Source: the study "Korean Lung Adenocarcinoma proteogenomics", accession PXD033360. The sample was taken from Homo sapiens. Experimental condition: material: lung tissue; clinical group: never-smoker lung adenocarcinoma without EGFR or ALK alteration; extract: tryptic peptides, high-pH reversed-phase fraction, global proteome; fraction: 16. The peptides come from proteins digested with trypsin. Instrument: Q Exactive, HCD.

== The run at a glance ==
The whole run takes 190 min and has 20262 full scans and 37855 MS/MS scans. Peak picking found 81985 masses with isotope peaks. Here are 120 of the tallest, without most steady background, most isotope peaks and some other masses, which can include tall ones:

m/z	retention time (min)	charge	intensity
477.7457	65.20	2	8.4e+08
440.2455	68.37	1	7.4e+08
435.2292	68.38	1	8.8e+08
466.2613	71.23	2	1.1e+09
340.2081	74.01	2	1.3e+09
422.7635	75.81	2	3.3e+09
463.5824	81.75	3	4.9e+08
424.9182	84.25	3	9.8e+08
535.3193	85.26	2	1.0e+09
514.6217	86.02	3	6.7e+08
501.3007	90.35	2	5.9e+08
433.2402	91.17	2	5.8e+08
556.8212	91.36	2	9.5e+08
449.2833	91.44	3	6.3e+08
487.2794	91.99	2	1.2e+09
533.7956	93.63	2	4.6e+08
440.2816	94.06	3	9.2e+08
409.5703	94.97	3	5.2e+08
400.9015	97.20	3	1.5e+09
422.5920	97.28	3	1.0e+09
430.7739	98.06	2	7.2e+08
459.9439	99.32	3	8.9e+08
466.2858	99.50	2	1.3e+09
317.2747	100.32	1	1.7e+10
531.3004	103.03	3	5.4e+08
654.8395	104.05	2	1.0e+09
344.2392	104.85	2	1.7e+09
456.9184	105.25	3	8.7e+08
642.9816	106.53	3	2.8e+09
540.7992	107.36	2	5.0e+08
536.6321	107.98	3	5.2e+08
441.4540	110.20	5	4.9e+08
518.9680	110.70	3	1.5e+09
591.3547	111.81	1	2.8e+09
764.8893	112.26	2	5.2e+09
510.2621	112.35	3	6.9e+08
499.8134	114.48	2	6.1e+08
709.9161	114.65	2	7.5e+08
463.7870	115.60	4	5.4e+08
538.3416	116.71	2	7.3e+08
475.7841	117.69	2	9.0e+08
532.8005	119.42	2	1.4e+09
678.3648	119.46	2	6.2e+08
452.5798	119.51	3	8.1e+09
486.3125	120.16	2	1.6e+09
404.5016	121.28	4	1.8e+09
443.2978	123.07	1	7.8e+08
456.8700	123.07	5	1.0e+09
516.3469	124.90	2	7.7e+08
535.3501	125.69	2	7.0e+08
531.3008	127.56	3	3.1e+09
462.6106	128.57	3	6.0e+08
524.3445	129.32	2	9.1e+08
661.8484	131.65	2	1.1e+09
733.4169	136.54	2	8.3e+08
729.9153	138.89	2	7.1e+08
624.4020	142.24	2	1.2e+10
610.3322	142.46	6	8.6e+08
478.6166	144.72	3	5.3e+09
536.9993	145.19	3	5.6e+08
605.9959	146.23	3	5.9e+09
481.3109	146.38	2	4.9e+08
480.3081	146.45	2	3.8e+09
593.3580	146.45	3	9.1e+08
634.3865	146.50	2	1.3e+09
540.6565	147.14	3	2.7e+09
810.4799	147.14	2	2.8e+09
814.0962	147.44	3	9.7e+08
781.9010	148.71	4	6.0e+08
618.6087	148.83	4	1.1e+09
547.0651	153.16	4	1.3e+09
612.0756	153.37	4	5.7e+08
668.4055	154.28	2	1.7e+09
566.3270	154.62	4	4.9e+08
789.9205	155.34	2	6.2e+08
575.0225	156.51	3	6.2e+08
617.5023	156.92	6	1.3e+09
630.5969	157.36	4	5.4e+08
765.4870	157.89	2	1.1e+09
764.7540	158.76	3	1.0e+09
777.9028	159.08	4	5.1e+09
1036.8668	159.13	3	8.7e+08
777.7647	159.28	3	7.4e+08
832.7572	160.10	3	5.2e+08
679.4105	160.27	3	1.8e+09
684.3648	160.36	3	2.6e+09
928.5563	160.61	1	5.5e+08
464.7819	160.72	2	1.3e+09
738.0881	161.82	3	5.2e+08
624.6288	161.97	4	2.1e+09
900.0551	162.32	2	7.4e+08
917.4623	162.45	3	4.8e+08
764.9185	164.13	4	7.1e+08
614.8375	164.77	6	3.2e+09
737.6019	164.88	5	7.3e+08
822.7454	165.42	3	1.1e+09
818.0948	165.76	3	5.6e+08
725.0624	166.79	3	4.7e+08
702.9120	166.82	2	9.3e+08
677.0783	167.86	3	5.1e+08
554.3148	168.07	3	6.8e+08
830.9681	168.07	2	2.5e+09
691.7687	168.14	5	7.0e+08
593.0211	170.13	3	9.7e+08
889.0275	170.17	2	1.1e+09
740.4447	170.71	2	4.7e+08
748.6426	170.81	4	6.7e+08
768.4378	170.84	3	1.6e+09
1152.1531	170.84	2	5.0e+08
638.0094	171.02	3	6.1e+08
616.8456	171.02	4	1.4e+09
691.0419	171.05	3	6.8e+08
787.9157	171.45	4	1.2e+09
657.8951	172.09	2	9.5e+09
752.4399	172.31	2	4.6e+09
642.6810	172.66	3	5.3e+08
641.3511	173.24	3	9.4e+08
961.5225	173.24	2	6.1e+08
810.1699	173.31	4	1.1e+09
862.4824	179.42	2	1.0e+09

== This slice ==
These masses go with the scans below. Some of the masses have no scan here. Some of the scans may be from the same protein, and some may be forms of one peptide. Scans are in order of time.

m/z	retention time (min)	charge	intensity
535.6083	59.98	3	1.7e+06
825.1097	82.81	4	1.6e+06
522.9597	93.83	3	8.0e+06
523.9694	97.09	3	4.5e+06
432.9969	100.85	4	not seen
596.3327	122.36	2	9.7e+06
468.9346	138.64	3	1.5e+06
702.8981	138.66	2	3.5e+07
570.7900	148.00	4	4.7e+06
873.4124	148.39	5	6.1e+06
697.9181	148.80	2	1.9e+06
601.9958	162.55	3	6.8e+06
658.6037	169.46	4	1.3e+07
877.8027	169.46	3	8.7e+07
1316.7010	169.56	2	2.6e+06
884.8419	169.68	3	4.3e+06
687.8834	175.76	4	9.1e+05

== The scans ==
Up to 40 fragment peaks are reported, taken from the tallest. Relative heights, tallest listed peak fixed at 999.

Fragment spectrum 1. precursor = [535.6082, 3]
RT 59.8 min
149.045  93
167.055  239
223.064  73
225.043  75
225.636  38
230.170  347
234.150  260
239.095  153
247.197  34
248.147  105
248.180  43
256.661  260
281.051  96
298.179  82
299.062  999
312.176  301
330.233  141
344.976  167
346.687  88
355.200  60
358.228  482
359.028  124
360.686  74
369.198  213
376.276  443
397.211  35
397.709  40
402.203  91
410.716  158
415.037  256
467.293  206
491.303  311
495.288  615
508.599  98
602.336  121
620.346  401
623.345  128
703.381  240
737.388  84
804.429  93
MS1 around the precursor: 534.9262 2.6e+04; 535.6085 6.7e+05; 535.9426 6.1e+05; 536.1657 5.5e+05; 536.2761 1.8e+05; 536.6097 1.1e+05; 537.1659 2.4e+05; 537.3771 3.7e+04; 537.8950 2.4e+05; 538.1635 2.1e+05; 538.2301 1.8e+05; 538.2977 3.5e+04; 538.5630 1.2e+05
Top hit: [TMT6plex]-QHQNTM[Oxidation]EDK[TMT6plex] (0.99)
Source protein: DNA-dependent protein kinase catalytic subunit (PRKDC, P78527)
Explained peaks: {"230.170": "whole tag", "248.147": "b2++", "312.176": "b3++", "330.233": "a1", "358.228": "b1", "360.686": "b4-NH3++", "369.198": "b4++", "376.276": "y1", "410.716": "b5-H2O++", "467.293": "a2", "491.303": "y2", "495.288": "b2", "602.336": "y3-H2O", "620.346": "y3", "623.345": "b3", "703.381": "y4-CH4SO", "737.388": "b4", "804.429": "y5-CH4SO"}

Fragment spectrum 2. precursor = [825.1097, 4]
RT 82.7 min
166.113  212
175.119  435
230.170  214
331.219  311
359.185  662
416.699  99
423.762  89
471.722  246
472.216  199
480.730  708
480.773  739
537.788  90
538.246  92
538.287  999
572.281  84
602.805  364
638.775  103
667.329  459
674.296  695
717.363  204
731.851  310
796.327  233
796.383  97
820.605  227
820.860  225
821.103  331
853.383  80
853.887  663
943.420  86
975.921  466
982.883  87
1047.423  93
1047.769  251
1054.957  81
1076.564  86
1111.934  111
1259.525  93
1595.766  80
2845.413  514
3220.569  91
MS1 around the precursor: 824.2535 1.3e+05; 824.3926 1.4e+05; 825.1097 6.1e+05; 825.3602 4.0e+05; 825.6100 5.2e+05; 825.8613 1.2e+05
Top hit: [TMT6plex]-EK[TMT6plex]EDDEEEEDEDASGGDQDQEERR (0.98)
Source protein: Double-strand-break repair protein rad21 homolog (RAD21, O60216)
Explained peaks: {"166.113": "y2++", "175.119": "y1", "230.170": "whole tag", "331.219": "y2", "359.185": "y5++", "416.699": "y6++", "471.722": "y7-H2O++", "472.216": "y7-NH3++", "480.730": "y7++", "480.773": "b4++", "538.246": "y8++", "538.287": "b5++", "572.281": "y4-NH3", "602.805": "b6++", "638.775": "y11++", "667.329": "b7++", "674.296": "y12++", "717.363": "y5", "731.851": "b8++", "796.327": "y14++", "796.383": "b9++", "820.605": "prec-H2O++++", "820.860": "prec-NH3++++", "853.887": "b10++", "943.420": "y7-NH3", "975.921": "b12++", "982.883": "y17++", "1047.423": "y18++", "1054.957": "b14++", "1111.934": "y19++", "1259.525": "y11-NH3"}

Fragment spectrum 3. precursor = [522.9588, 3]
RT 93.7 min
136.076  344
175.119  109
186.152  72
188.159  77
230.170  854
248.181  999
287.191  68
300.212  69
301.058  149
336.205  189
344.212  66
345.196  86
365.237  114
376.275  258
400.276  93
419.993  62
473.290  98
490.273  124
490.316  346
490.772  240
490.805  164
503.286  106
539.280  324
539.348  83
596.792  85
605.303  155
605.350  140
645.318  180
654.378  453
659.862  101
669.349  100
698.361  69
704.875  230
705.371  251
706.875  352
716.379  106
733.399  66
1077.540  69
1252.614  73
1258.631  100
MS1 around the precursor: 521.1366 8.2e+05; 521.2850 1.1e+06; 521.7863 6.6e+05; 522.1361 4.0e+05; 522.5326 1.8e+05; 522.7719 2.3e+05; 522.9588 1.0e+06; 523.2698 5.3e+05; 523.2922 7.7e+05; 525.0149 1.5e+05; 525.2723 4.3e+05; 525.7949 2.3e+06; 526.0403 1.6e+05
Top hit: [TMT6plex]-GLRDYQDNK[TMT6plex] (0.99)
Source protein: Eukaryotic translation initiation factor 1A, Y-chromosomal (EIF1AY, O14602) (or a close relative)
Explained peaks: {"136.076": "imm Y", "230.170": "whole tag", "287.191": "b1", "336.205": "b4++", "376.275": "y1", "400.276": "b2", "473.290": "y2-NH3", "490.316": "y2", "539.280": "b7++", "539.348": "b3-NH3", "605.350": "y3", "654.378": "b4-NH3", "716.379": "y4-NH3", "733.399": "y4", "1077.540": "b7"}

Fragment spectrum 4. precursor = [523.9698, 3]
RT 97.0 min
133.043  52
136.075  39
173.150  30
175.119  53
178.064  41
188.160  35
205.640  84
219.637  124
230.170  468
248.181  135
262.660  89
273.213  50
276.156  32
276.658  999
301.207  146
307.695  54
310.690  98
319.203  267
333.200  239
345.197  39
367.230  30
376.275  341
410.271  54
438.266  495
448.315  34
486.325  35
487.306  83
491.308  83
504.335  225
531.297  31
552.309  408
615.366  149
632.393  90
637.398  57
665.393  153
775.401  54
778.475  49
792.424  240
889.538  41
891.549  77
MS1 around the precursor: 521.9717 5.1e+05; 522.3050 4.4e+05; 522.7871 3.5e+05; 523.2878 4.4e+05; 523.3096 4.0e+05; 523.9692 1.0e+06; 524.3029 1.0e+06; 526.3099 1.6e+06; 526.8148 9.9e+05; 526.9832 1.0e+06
Top hit: [TMT6plex]-AHNLLC[Carbamidomethyl]QQK[TMT6plex] (0.99)
Source protein: 7-methylguanosine phosphate-specific 5'-nucleotidase (NT5C3B, Q969T7)
Explained peaks: {"133.043": "imm C(cam)", "219.637": "b2++", "230.170": "whole tag", "273.213": "a1", "276.658": "b3++", "301.207": "b1", "333.200": "b4++", "376.275": "y1", "410.271": "a2", "438.266": "b2", "486.325": "y2-H2O", "487.306": "y2-NH3", "504.335": "y2", "552.309": "b3", "615.366": "y3-NH3", "632.393": "y3", "637.398": "a4", "665.393": "b4", "775.401": "y4-NH3", "778.475": "b5", "792.424": "y4"}

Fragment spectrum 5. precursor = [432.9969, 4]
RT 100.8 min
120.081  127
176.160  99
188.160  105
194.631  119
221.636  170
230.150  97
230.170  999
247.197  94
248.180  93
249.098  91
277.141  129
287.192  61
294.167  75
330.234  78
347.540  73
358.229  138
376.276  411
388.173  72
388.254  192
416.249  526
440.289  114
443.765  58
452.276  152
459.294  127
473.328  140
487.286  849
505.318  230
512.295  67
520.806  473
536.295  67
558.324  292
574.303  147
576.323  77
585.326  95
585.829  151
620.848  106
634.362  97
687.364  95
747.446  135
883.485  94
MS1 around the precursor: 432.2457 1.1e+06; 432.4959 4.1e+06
Top hit: [TMT6plex]-WAAEHRLEEK[TMT6plex] selected as M+2 (0.99)
Source protein: Coronin-2A (CORO2A, Q92828)
Explained peaks: {"230.170": "whole tag", "294.167": "int. HR", "347.540": "y6+++", "376.276": "y1", "388.254": "a1", "416.249": "b1", "443.765": "y5-NH3++", "452.276": "y5++", "459.294": "a2", "487.286": "b2", "505.318": "y2", "512.295": "y6-NH3++", "520.806": "y6++", "536.295": "int. EHRL", "558.324": "b3", "576.323": "y7-H2O++", "585.326": "y7++", "585.829": "y7++ isotope", "620.848": "y8++", "634.362": "y3", "687.364": "b4", "747.446": "y4"}

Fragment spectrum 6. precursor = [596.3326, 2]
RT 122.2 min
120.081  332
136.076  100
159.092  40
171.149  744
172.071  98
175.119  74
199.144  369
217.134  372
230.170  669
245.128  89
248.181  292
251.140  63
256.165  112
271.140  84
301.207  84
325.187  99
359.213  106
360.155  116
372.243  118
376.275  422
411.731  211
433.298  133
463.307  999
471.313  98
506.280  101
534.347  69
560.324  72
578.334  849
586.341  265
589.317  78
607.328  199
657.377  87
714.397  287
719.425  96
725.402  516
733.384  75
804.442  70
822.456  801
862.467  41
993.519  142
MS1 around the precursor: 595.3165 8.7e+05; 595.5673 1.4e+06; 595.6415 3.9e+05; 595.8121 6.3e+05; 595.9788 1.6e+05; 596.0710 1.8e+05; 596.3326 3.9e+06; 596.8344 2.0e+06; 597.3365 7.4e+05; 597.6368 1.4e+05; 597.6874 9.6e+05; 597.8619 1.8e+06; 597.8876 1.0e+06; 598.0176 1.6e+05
Top hit: VVGNPFDSK[TMT6plex] (0.99)
Source protein: Aldehyde dehydrogenase, mitochondrial (ALDH2, P05091)
Explained peaks: {"120.081": "imm F", "171.149": "a2", "172.071": "int. GN", "199.144": "b2", "217.134": "int. PF-CO", "230.170": "whole tag", "245.128": "int. PF", "256.165": "b3", "271.140": "int. VGN", "360.155": "int. PFD", "376.275": "y1", "411.731": "y5++", "463.307": "y2", "560.324": "y3-H2O", "578.334": "y3", "725.402": "y4", "804.442": "y5-H2O", "822.456": "y5", "993.519": "y7"}

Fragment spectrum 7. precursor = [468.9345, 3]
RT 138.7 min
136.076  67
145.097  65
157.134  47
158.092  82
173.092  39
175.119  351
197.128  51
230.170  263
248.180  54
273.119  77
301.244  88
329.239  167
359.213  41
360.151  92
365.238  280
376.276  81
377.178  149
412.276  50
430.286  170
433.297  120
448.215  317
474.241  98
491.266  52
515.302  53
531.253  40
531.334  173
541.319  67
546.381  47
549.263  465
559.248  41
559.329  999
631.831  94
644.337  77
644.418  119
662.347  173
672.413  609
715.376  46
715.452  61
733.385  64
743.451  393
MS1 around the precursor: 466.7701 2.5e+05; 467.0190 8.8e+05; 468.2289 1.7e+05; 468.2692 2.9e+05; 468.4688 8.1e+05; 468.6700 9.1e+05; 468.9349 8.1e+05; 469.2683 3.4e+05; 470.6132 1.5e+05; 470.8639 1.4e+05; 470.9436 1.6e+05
Top hit: [TMT6plex]-VTELALTASDR (0.99)
Source protein: DNA-dependent protein kinase catalytic subunit (PRKDC, P78527)
Explained peaks: {"145.097": "int. TA-CO", "158.092": "y1-NH3", "173.092": "int. TA", "175.119": "y1", "230.170": "whole tag", "273.119": "y2-NH3", "301.244": "a1", "329.239": "b1", "360.151": "y3-NH3", "377.178": "y3", "412.276": "b2-H2O", "430.286": "b2", "448.215": "y4", "531.253": "y5-H2O", "531.334": "a3", "541.319": "b3-H2O", "549.263": "y5", "559.329": "b3", "644.337": "y6-H2O", "644.418": "a4", "662.347": "y6", "672.413": "b4", "715.376": "y7-H2O", "715.452": "a5", "733.385": "y7", "743.451": "b5"}

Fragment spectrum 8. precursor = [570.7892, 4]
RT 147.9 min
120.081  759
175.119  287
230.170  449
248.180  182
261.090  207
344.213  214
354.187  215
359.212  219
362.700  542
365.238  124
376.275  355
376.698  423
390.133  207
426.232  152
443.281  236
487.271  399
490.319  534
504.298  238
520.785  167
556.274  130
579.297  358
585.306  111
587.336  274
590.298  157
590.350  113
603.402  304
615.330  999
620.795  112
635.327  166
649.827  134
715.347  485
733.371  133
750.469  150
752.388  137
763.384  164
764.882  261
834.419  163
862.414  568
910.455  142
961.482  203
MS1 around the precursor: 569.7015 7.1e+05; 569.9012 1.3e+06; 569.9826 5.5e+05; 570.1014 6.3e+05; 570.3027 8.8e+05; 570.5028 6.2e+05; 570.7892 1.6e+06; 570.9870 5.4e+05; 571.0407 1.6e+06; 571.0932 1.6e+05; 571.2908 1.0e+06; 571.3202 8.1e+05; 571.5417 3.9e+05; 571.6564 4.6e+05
Top hit: [TMT6plex]-EQQHVMEELFQSSFRR (0.99)
Source protein: DNA-dependent protein kinase catalytic subunit (PRKDC, P78527)
Explained peaks: {"120.081": "imm F", "175.119": "y1", "230.170": "whole tag", "261.090": "int. ME", "359.212": "b1", "376.698": "b4++", "390.133": "int. MEE", "426.232": "b5++", "487.271": "b2", "520.785": "y8++", "556.274": "b7++", "585.306": "y9++", "587.336": "a3", "615.330": "b3", "620.795": "b8++", "635.327": "y5-NH3", "649.827": "y10++", "715.347": "y11++", "752.388": "b4", "763.384": "y6-NH3", "764.882": "y12++", "910.455": "y7-NH3"}
Looks chimeric with: [TMT6plex]-YGEPGEVFINK[TMT6plex] (3+, m/z 570.99): y1 376.275, y2 490.319, b3 579.297, y3 603.402, b5 733.371, y4 750.469, b6 862.414, b7 961.482

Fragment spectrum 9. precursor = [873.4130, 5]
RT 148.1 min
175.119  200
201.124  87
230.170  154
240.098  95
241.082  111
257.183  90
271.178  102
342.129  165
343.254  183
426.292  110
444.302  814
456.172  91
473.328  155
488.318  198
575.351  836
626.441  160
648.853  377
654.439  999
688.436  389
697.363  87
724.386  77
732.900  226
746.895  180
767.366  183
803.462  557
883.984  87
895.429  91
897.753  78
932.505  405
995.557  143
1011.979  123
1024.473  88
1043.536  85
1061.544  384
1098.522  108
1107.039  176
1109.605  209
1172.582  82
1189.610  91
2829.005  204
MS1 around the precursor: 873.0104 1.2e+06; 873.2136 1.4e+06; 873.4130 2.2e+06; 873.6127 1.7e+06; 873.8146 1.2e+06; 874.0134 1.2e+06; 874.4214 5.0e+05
Top hit: [TMT6plex]-LTPLPEDNSM[Oxidation]NVDQDGDPSDRM[Oxidation]EVQEQEEDISSLIR (0.90)
Source protein: DNA-dependent protein kinase catalytic subunit (PRKDC, P78527)
Explained peaks: {"175.119": "y1", "201.124": "int. IS", "230.170": "whole tag", "271.178": "y2-NH3", "342.129": "int. PED", "343.254": "b1", "426.292": "b2-H2O", "444.302": "b2", "456.172": "int. PEDN", "488.318": "y4", "575.351": "y5", "626.441": "a4", "654.439": "b4", "688.436": "y6", "803.462": "y7", "932.505": "y8", "995.557": "b7", "1043.536": "y9-H2O", "1061.544": "y9", "1109.605": "b8", "1172.582": "y10-NH3", "1189.610": "y10"}

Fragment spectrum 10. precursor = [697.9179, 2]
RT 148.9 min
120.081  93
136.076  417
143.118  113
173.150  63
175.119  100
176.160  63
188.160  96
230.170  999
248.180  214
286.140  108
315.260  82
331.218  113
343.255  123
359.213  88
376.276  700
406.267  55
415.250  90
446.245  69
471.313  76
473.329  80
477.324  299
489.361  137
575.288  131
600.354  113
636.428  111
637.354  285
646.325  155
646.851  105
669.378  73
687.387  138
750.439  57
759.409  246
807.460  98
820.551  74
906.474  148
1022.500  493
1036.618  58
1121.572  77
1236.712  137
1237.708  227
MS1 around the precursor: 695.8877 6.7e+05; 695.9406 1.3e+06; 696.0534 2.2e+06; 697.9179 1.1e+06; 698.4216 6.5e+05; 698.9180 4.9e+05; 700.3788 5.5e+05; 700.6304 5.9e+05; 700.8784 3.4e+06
Top hit: [TMT6plex]-ESEALFLK[TMT6plex] (0.99)
Source protein: Protein O-mannosyl-transferase TMTC4 (TMTC4, Q5T4D3)
Explained peaks: {"120.081": "imm F", "230.170": "whole tag", "331.218": "a1", "359.213": "b1", "376.276": "y1", "446.245": "b2", "489.361": "y2", "575.288": "b3", "636.428": "y3", "646.325": "b4", "759.409": "b5", "820.551": "y5", "906.474": "b6", "1036.618": "y7"}
Looks chimeric with: [TMT6plex]-IQESYGDVYGIC[Carbamidomethyl]TK[TMT6plex] (3+, m/z 697.70): b2 471.313, y2 477.324, b3 600.354, y3 637.354, b4 687.387, y4 750.439, y5 807.460, b7 1022.500, b8 1121.572

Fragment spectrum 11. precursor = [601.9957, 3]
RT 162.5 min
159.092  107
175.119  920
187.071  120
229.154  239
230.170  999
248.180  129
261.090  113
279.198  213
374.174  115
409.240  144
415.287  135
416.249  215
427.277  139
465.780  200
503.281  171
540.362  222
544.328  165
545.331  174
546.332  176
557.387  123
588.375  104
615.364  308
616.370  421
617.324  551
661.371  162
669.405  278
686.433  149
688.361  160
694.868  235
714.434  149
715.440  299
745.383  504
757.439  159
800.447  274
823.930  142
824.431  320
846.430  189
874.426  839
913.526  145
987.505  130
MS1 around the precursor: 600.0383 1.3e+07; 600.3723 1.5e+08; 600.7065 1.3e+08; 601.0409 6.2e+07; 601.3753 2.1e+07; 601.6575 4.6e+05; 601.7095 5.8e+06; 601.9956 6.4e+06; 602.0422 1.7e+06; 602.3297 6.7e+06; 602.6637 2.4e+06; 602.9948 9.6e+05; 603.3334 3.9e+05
Top hit: [TMT6plex]-WSNAGELMELIRR (0.99)
Source protein: Translation initiation factor eIF2B subunit beta (EIF2B2, P49770)
Explained peaks: {"159.092": "imm W", "175.119": "y1", "187.071": "int. GE", "230.170": "whole tag", "261.090": "int. ME", "279.198": "y4++", "374.174": "int. ELM", "409.240": "y6++", "416.249": "b1", "427.277": "y3-NH3", "465.780": "y7++", "503.281": "b2", "540.362": "y4-NH3", "557.387": "y4", "617.324": "b3", "669.405": "y5-NH3", "686.433": "y5", "688.361": "b4", "694.868": "y12++", "745.383": "b5", "800.447": "y6-NH3", "846.430": "a6", "874.426": "b6", "913.526": "y7-NH3", "987.505": "b7"}

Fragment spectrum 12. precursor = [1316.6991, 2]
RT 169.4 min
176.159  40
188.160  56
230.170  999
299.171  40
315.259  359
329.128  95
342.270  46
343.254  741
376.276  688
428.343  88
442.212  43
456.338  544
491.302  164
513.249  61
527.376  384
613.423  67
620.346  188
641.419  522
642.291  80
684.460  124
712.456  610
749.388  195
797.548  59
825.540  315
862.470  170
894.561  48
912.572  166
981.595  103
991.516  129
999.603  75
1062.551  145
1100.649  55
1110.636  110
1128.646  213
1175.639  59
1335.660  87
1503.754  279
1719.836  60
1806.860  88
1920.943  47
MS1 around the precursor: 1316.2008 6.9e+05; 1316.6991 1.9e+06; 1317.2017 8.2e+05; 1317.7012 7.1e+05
Top hit: [TMT6plex]-IIANALSSEPAC[Carbamidomethyl]LAEIEEDK[TMT6plex] selected as M+1 (0.99)
Source protein: DNA-dependent protein kinase catalytic subunit (PRKDC, P78527)
Explained peaks: {"230.170": "whole tag", "299.171": "int. IAN", "315.259": "a1", "329.128": "int. PAC[Carbamidomethyl]", "343.254": "b1", "376.276": "y1", "428.343": "a2", "442.212": "int. PAC[Carbamidomethyl]L", "456.338": "b2", "491.302": "y2", "513.249": "int. PAC[Carbamidomethyl]LA", "527.376": "b3", "613.423": "a4", "620.346": "y3", "641.419": "b4", "642.291": "int. PAC[Carbamidomethyl]LAE", "684.460": "a5", "712.456": "b5", "749.388": "y4", "797.548": "a6", "825.540": "b6", "862.470": "y5", "894.561": "b7-H2O", "912.572": "b7", "981.595": "b8-H2O", "991.516": "y6", "999.603": "b8", "1062.551": "y7", "1100.649": "a9", "1110.636": "b9-H2O", "1128.646": "b9", "1175.639": "y8", "1335.660": "y9", "1503.754": "y11", "1719.836": "y13", "1806.860": "y14"}

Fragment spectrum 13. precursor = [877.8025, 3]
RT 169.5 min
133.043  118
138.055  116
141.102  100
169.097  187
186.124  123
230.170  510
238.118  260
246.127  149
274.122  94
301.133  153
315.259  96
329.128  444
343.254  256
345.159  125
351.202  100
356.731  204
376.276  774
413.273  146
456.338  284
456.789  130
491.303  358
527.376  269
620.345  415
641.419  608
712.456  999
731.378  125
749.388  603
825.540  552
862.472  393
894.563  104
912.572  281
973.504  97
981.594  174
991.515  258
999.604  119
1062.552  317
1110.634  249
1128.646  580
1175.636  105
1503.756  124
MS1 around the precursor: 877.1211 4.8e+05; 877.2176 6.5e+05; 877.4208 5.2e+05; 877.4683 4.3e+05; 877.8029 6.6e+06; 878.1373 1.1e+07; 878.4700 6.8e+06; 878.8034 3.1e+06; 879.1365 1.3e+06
Top hit: [TMT6plex]-IIANALSSEPAC[Carbamidomethyl]LAEIEEDK[TMT6plex] (0.99)
Source protein: DNA-dependent protein kinase catalytic subunit (PRKDC, P78527)
Explained peaks: {"133.043": "imm C(cam)", "141.102": "int. PA-CO", "169.097": "int. PA", "230.170": "whole tag", "246.127": "int. C[Carbamidomethyl]L-CO", "274.122": "int. C[Carbamidomethyl]L", "315.259": "a1", "329.128": "int. PAC[Carbamidomethyl]", "343.254": "b1", "345.159": "int. AC[Carbamidomethyl]L", "376.276": "y1", "456.338": "b2", "491.303": "y2", "527.376": "b3", "620.345": "y3", "641.419": "b4", "712.456": "b5", "731.378": "y4-H2O", "749.388": "y4", "825.540": "b6", "862.472": "y5", "894.563": "b7-H2O", "912.572": "b7", "973.504": "y6-H2O", "981.594": "b8-H2O", "991.515": "y6", "999.604": "b8", "1062.552": "y7", "1110.634": "b9-H2O", "1128.646": "b9", "1175.636": "y8", "1503.756": "y11"}

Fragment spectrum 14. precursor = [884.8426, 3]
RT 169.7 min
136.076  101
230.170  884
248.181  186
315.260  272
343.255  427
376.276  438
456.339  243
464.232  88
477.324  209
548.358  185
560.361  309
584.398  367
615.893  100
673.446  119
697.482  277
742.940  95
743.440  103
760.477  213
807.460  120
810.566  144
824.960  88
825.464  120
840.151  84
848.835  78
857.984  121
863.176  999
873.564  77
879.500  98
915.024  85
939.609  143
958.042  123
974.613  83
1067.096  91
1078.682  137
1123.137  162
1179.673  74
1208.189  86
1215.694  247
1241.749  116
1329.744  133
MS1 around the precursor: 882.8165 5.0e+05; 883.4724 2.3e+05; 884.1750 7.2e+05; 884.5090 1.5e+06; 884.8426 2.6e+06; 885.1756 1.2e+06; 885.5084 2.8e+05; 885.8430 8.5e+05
Top hit: [TMT6plex]-LLQIIERYPEETLSLM[Oxidation]TK[TMT6plex] selected as M+1 (0.99)
Source protein: DNA-dependent protein kinase catalytic subunit (PRKDC, P78527)
Explained peaks: {"136.076": "imm Y", "230.170": "whole tag", "315.260": "a1", "343.255": "b1", "376.276": "y1", "456.339": "b2", "477.324": "y2", "548.358": "b7++", "560.361": "y3-CH4SO", "584.398": "b3", "673.446": "y4-CH4SO", "697.482": "b4", "742.940": "b10++", "743.440": "b10++ isotope", "760.477": "y5-CH4SO", "807.460": "b11++", "810.566": "b5", "857.984": "b12++", "863.176": "prec-CH4SO+++", "873.564": "y6-CH4SO", "939.609": "b6", "958.042": "b14++", "974.613": "y7-CH4SO", "1078.682": "b7-NH3", "1241.749": "b8-NH3", "1329.744": "y10-CH4SO"}

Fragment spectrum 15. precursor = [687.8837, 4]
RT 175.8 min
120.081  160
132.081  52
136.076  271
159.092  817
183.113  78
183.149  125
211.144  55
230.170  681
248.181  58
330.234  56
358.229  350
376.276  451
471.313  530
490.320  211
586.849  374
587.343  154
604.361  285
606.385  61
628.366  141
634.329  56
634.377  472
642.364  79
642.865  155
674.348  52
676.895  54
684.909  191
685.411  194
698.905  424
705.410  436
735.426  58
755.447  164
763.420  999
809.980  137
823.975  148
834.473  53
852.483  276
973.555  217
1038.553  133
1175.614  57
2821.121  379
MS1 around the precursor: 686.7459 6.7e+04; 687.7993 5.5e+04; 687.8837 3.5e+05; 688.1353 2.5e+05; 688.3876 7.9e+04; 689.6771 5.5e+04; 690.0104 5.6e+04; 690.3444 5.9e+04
Top hit: [TMT6plex]-QLYEPLVM[Oxidation]QLIHWFTNNK[TMT6plex] (0.90)
Source protein: DNA-dependent protein kinase catalytic subunit (PRKDC, P78527)
Explained peaks: {"120.081": "imm F", "136.076": "imm Y", "159.092": "imm W", "183.149": "int. PL-CO", "211.144": "int. PL", "230.170": "whole tag", "330.234": "a1", "358.229": "b1", "376.276": "y1", "471.313": "b2", "490.320": "y2", "604.361": "y3", "606.385": "a3", "634.377": "b3", "705.410": "y4", "735.426": "a4", "763.420": "b4", "834.473": "y5-H2O", "852.483": "y5", "973.555": "b6", "1038.553": "y6", "1175.614": "y7"}

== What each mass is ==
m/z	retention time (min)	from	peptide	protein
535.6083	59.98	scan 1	[TMT6plex]-QHQNTM[Oxidation]EDK[TMT6plex]	PRKDC
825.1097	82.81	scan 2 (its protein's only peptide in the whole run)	[TMT6plex]-EK[TMT6plex]EDDEEEEDEDASGGDQDQEERR	RAD21 (rests on one peptide)
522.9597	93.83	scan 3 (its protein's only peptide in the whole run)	[TMT6plex]-GLRDYQDNK[TMT6plex]	EIF1AY (or a close relative) (rests on one peptide)
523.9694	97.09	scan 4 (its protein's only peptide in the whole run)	[TMT6plex]-AHNLLC[Carbamidomethyl]QQK[TMT6plex]	NT5C3B (rests on one peptide)
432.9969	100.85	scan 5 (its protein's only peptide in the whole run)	[TMT6plex]-WAAEHRLEEK[TMT6plex] selected as M+2	CORO2A (rests on one peptide)
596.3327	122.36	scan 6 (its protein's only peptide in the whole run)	VVGNPFDSK[TMT6plex]	ALDH2 (rests on one peptide)
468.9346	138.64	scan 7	[TMT6plex]-VTELALTASDR	PRKDC
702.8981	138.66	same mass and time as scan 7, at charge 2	[TMT6plex]-VTELALTASDR	PRKDC
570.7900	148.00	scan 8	[TMT6plex]-EQQHVMEELFQSSFRR	PRKDC
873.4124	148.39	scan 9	[TMT6plex]-LTPLPEDNSM[Oxidation]NVDQDGDPSDRM[Oxidation]EVQEQEEDISSLIR	PRKDC
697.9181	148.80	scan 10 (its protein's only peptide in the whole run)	[TMT6plex]-ESEALFLK[TMT6plex]	TMTC4 (rests on one peptide)
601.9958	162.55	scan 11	[TMT6plex]-WSNAGELMELIRR	EIF2B2
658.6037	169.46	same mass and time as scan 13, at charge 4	[TMT6plex]-IIANALSSEPAC[Carbamidomethyl]LAEIEEDK[TMT6plex]	PRKDC
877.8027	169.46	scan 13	[TMT6plex]-IIANALSSEPAC[Carbamidomethyl]LAEIEEDK[TMT6plex]	PRKDC
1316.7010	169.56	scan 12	[TMT6plex]-IIANALSSEPAC[Carbamidomethyl]LAEIEEDK[TMT6plex] selected as M+1	PRKDC
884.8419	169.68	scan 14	[TMT6plex]-LLQIIERYPEETLSLM[Oxidation]TK[TMT6plex] selected as M+1	PRKDC
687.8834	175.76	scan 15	[TMT6plex]-QLYEPLVM[Oxidation]QLIHWFTNNK[TMT6plex]	PRKDC

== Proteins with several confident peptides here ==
- Scans 1, 7, 8, 9, 12, 13, 14 and 15: 7 peptides of DNA-dependent protein kinase catalytic subunit (PRKDC, P78527). These scans cover residues 914-924, 982-999, 1769-1784, 2351-2359, 3197-3232, 3336-3355 and 3468-3485 of its 4128 residues.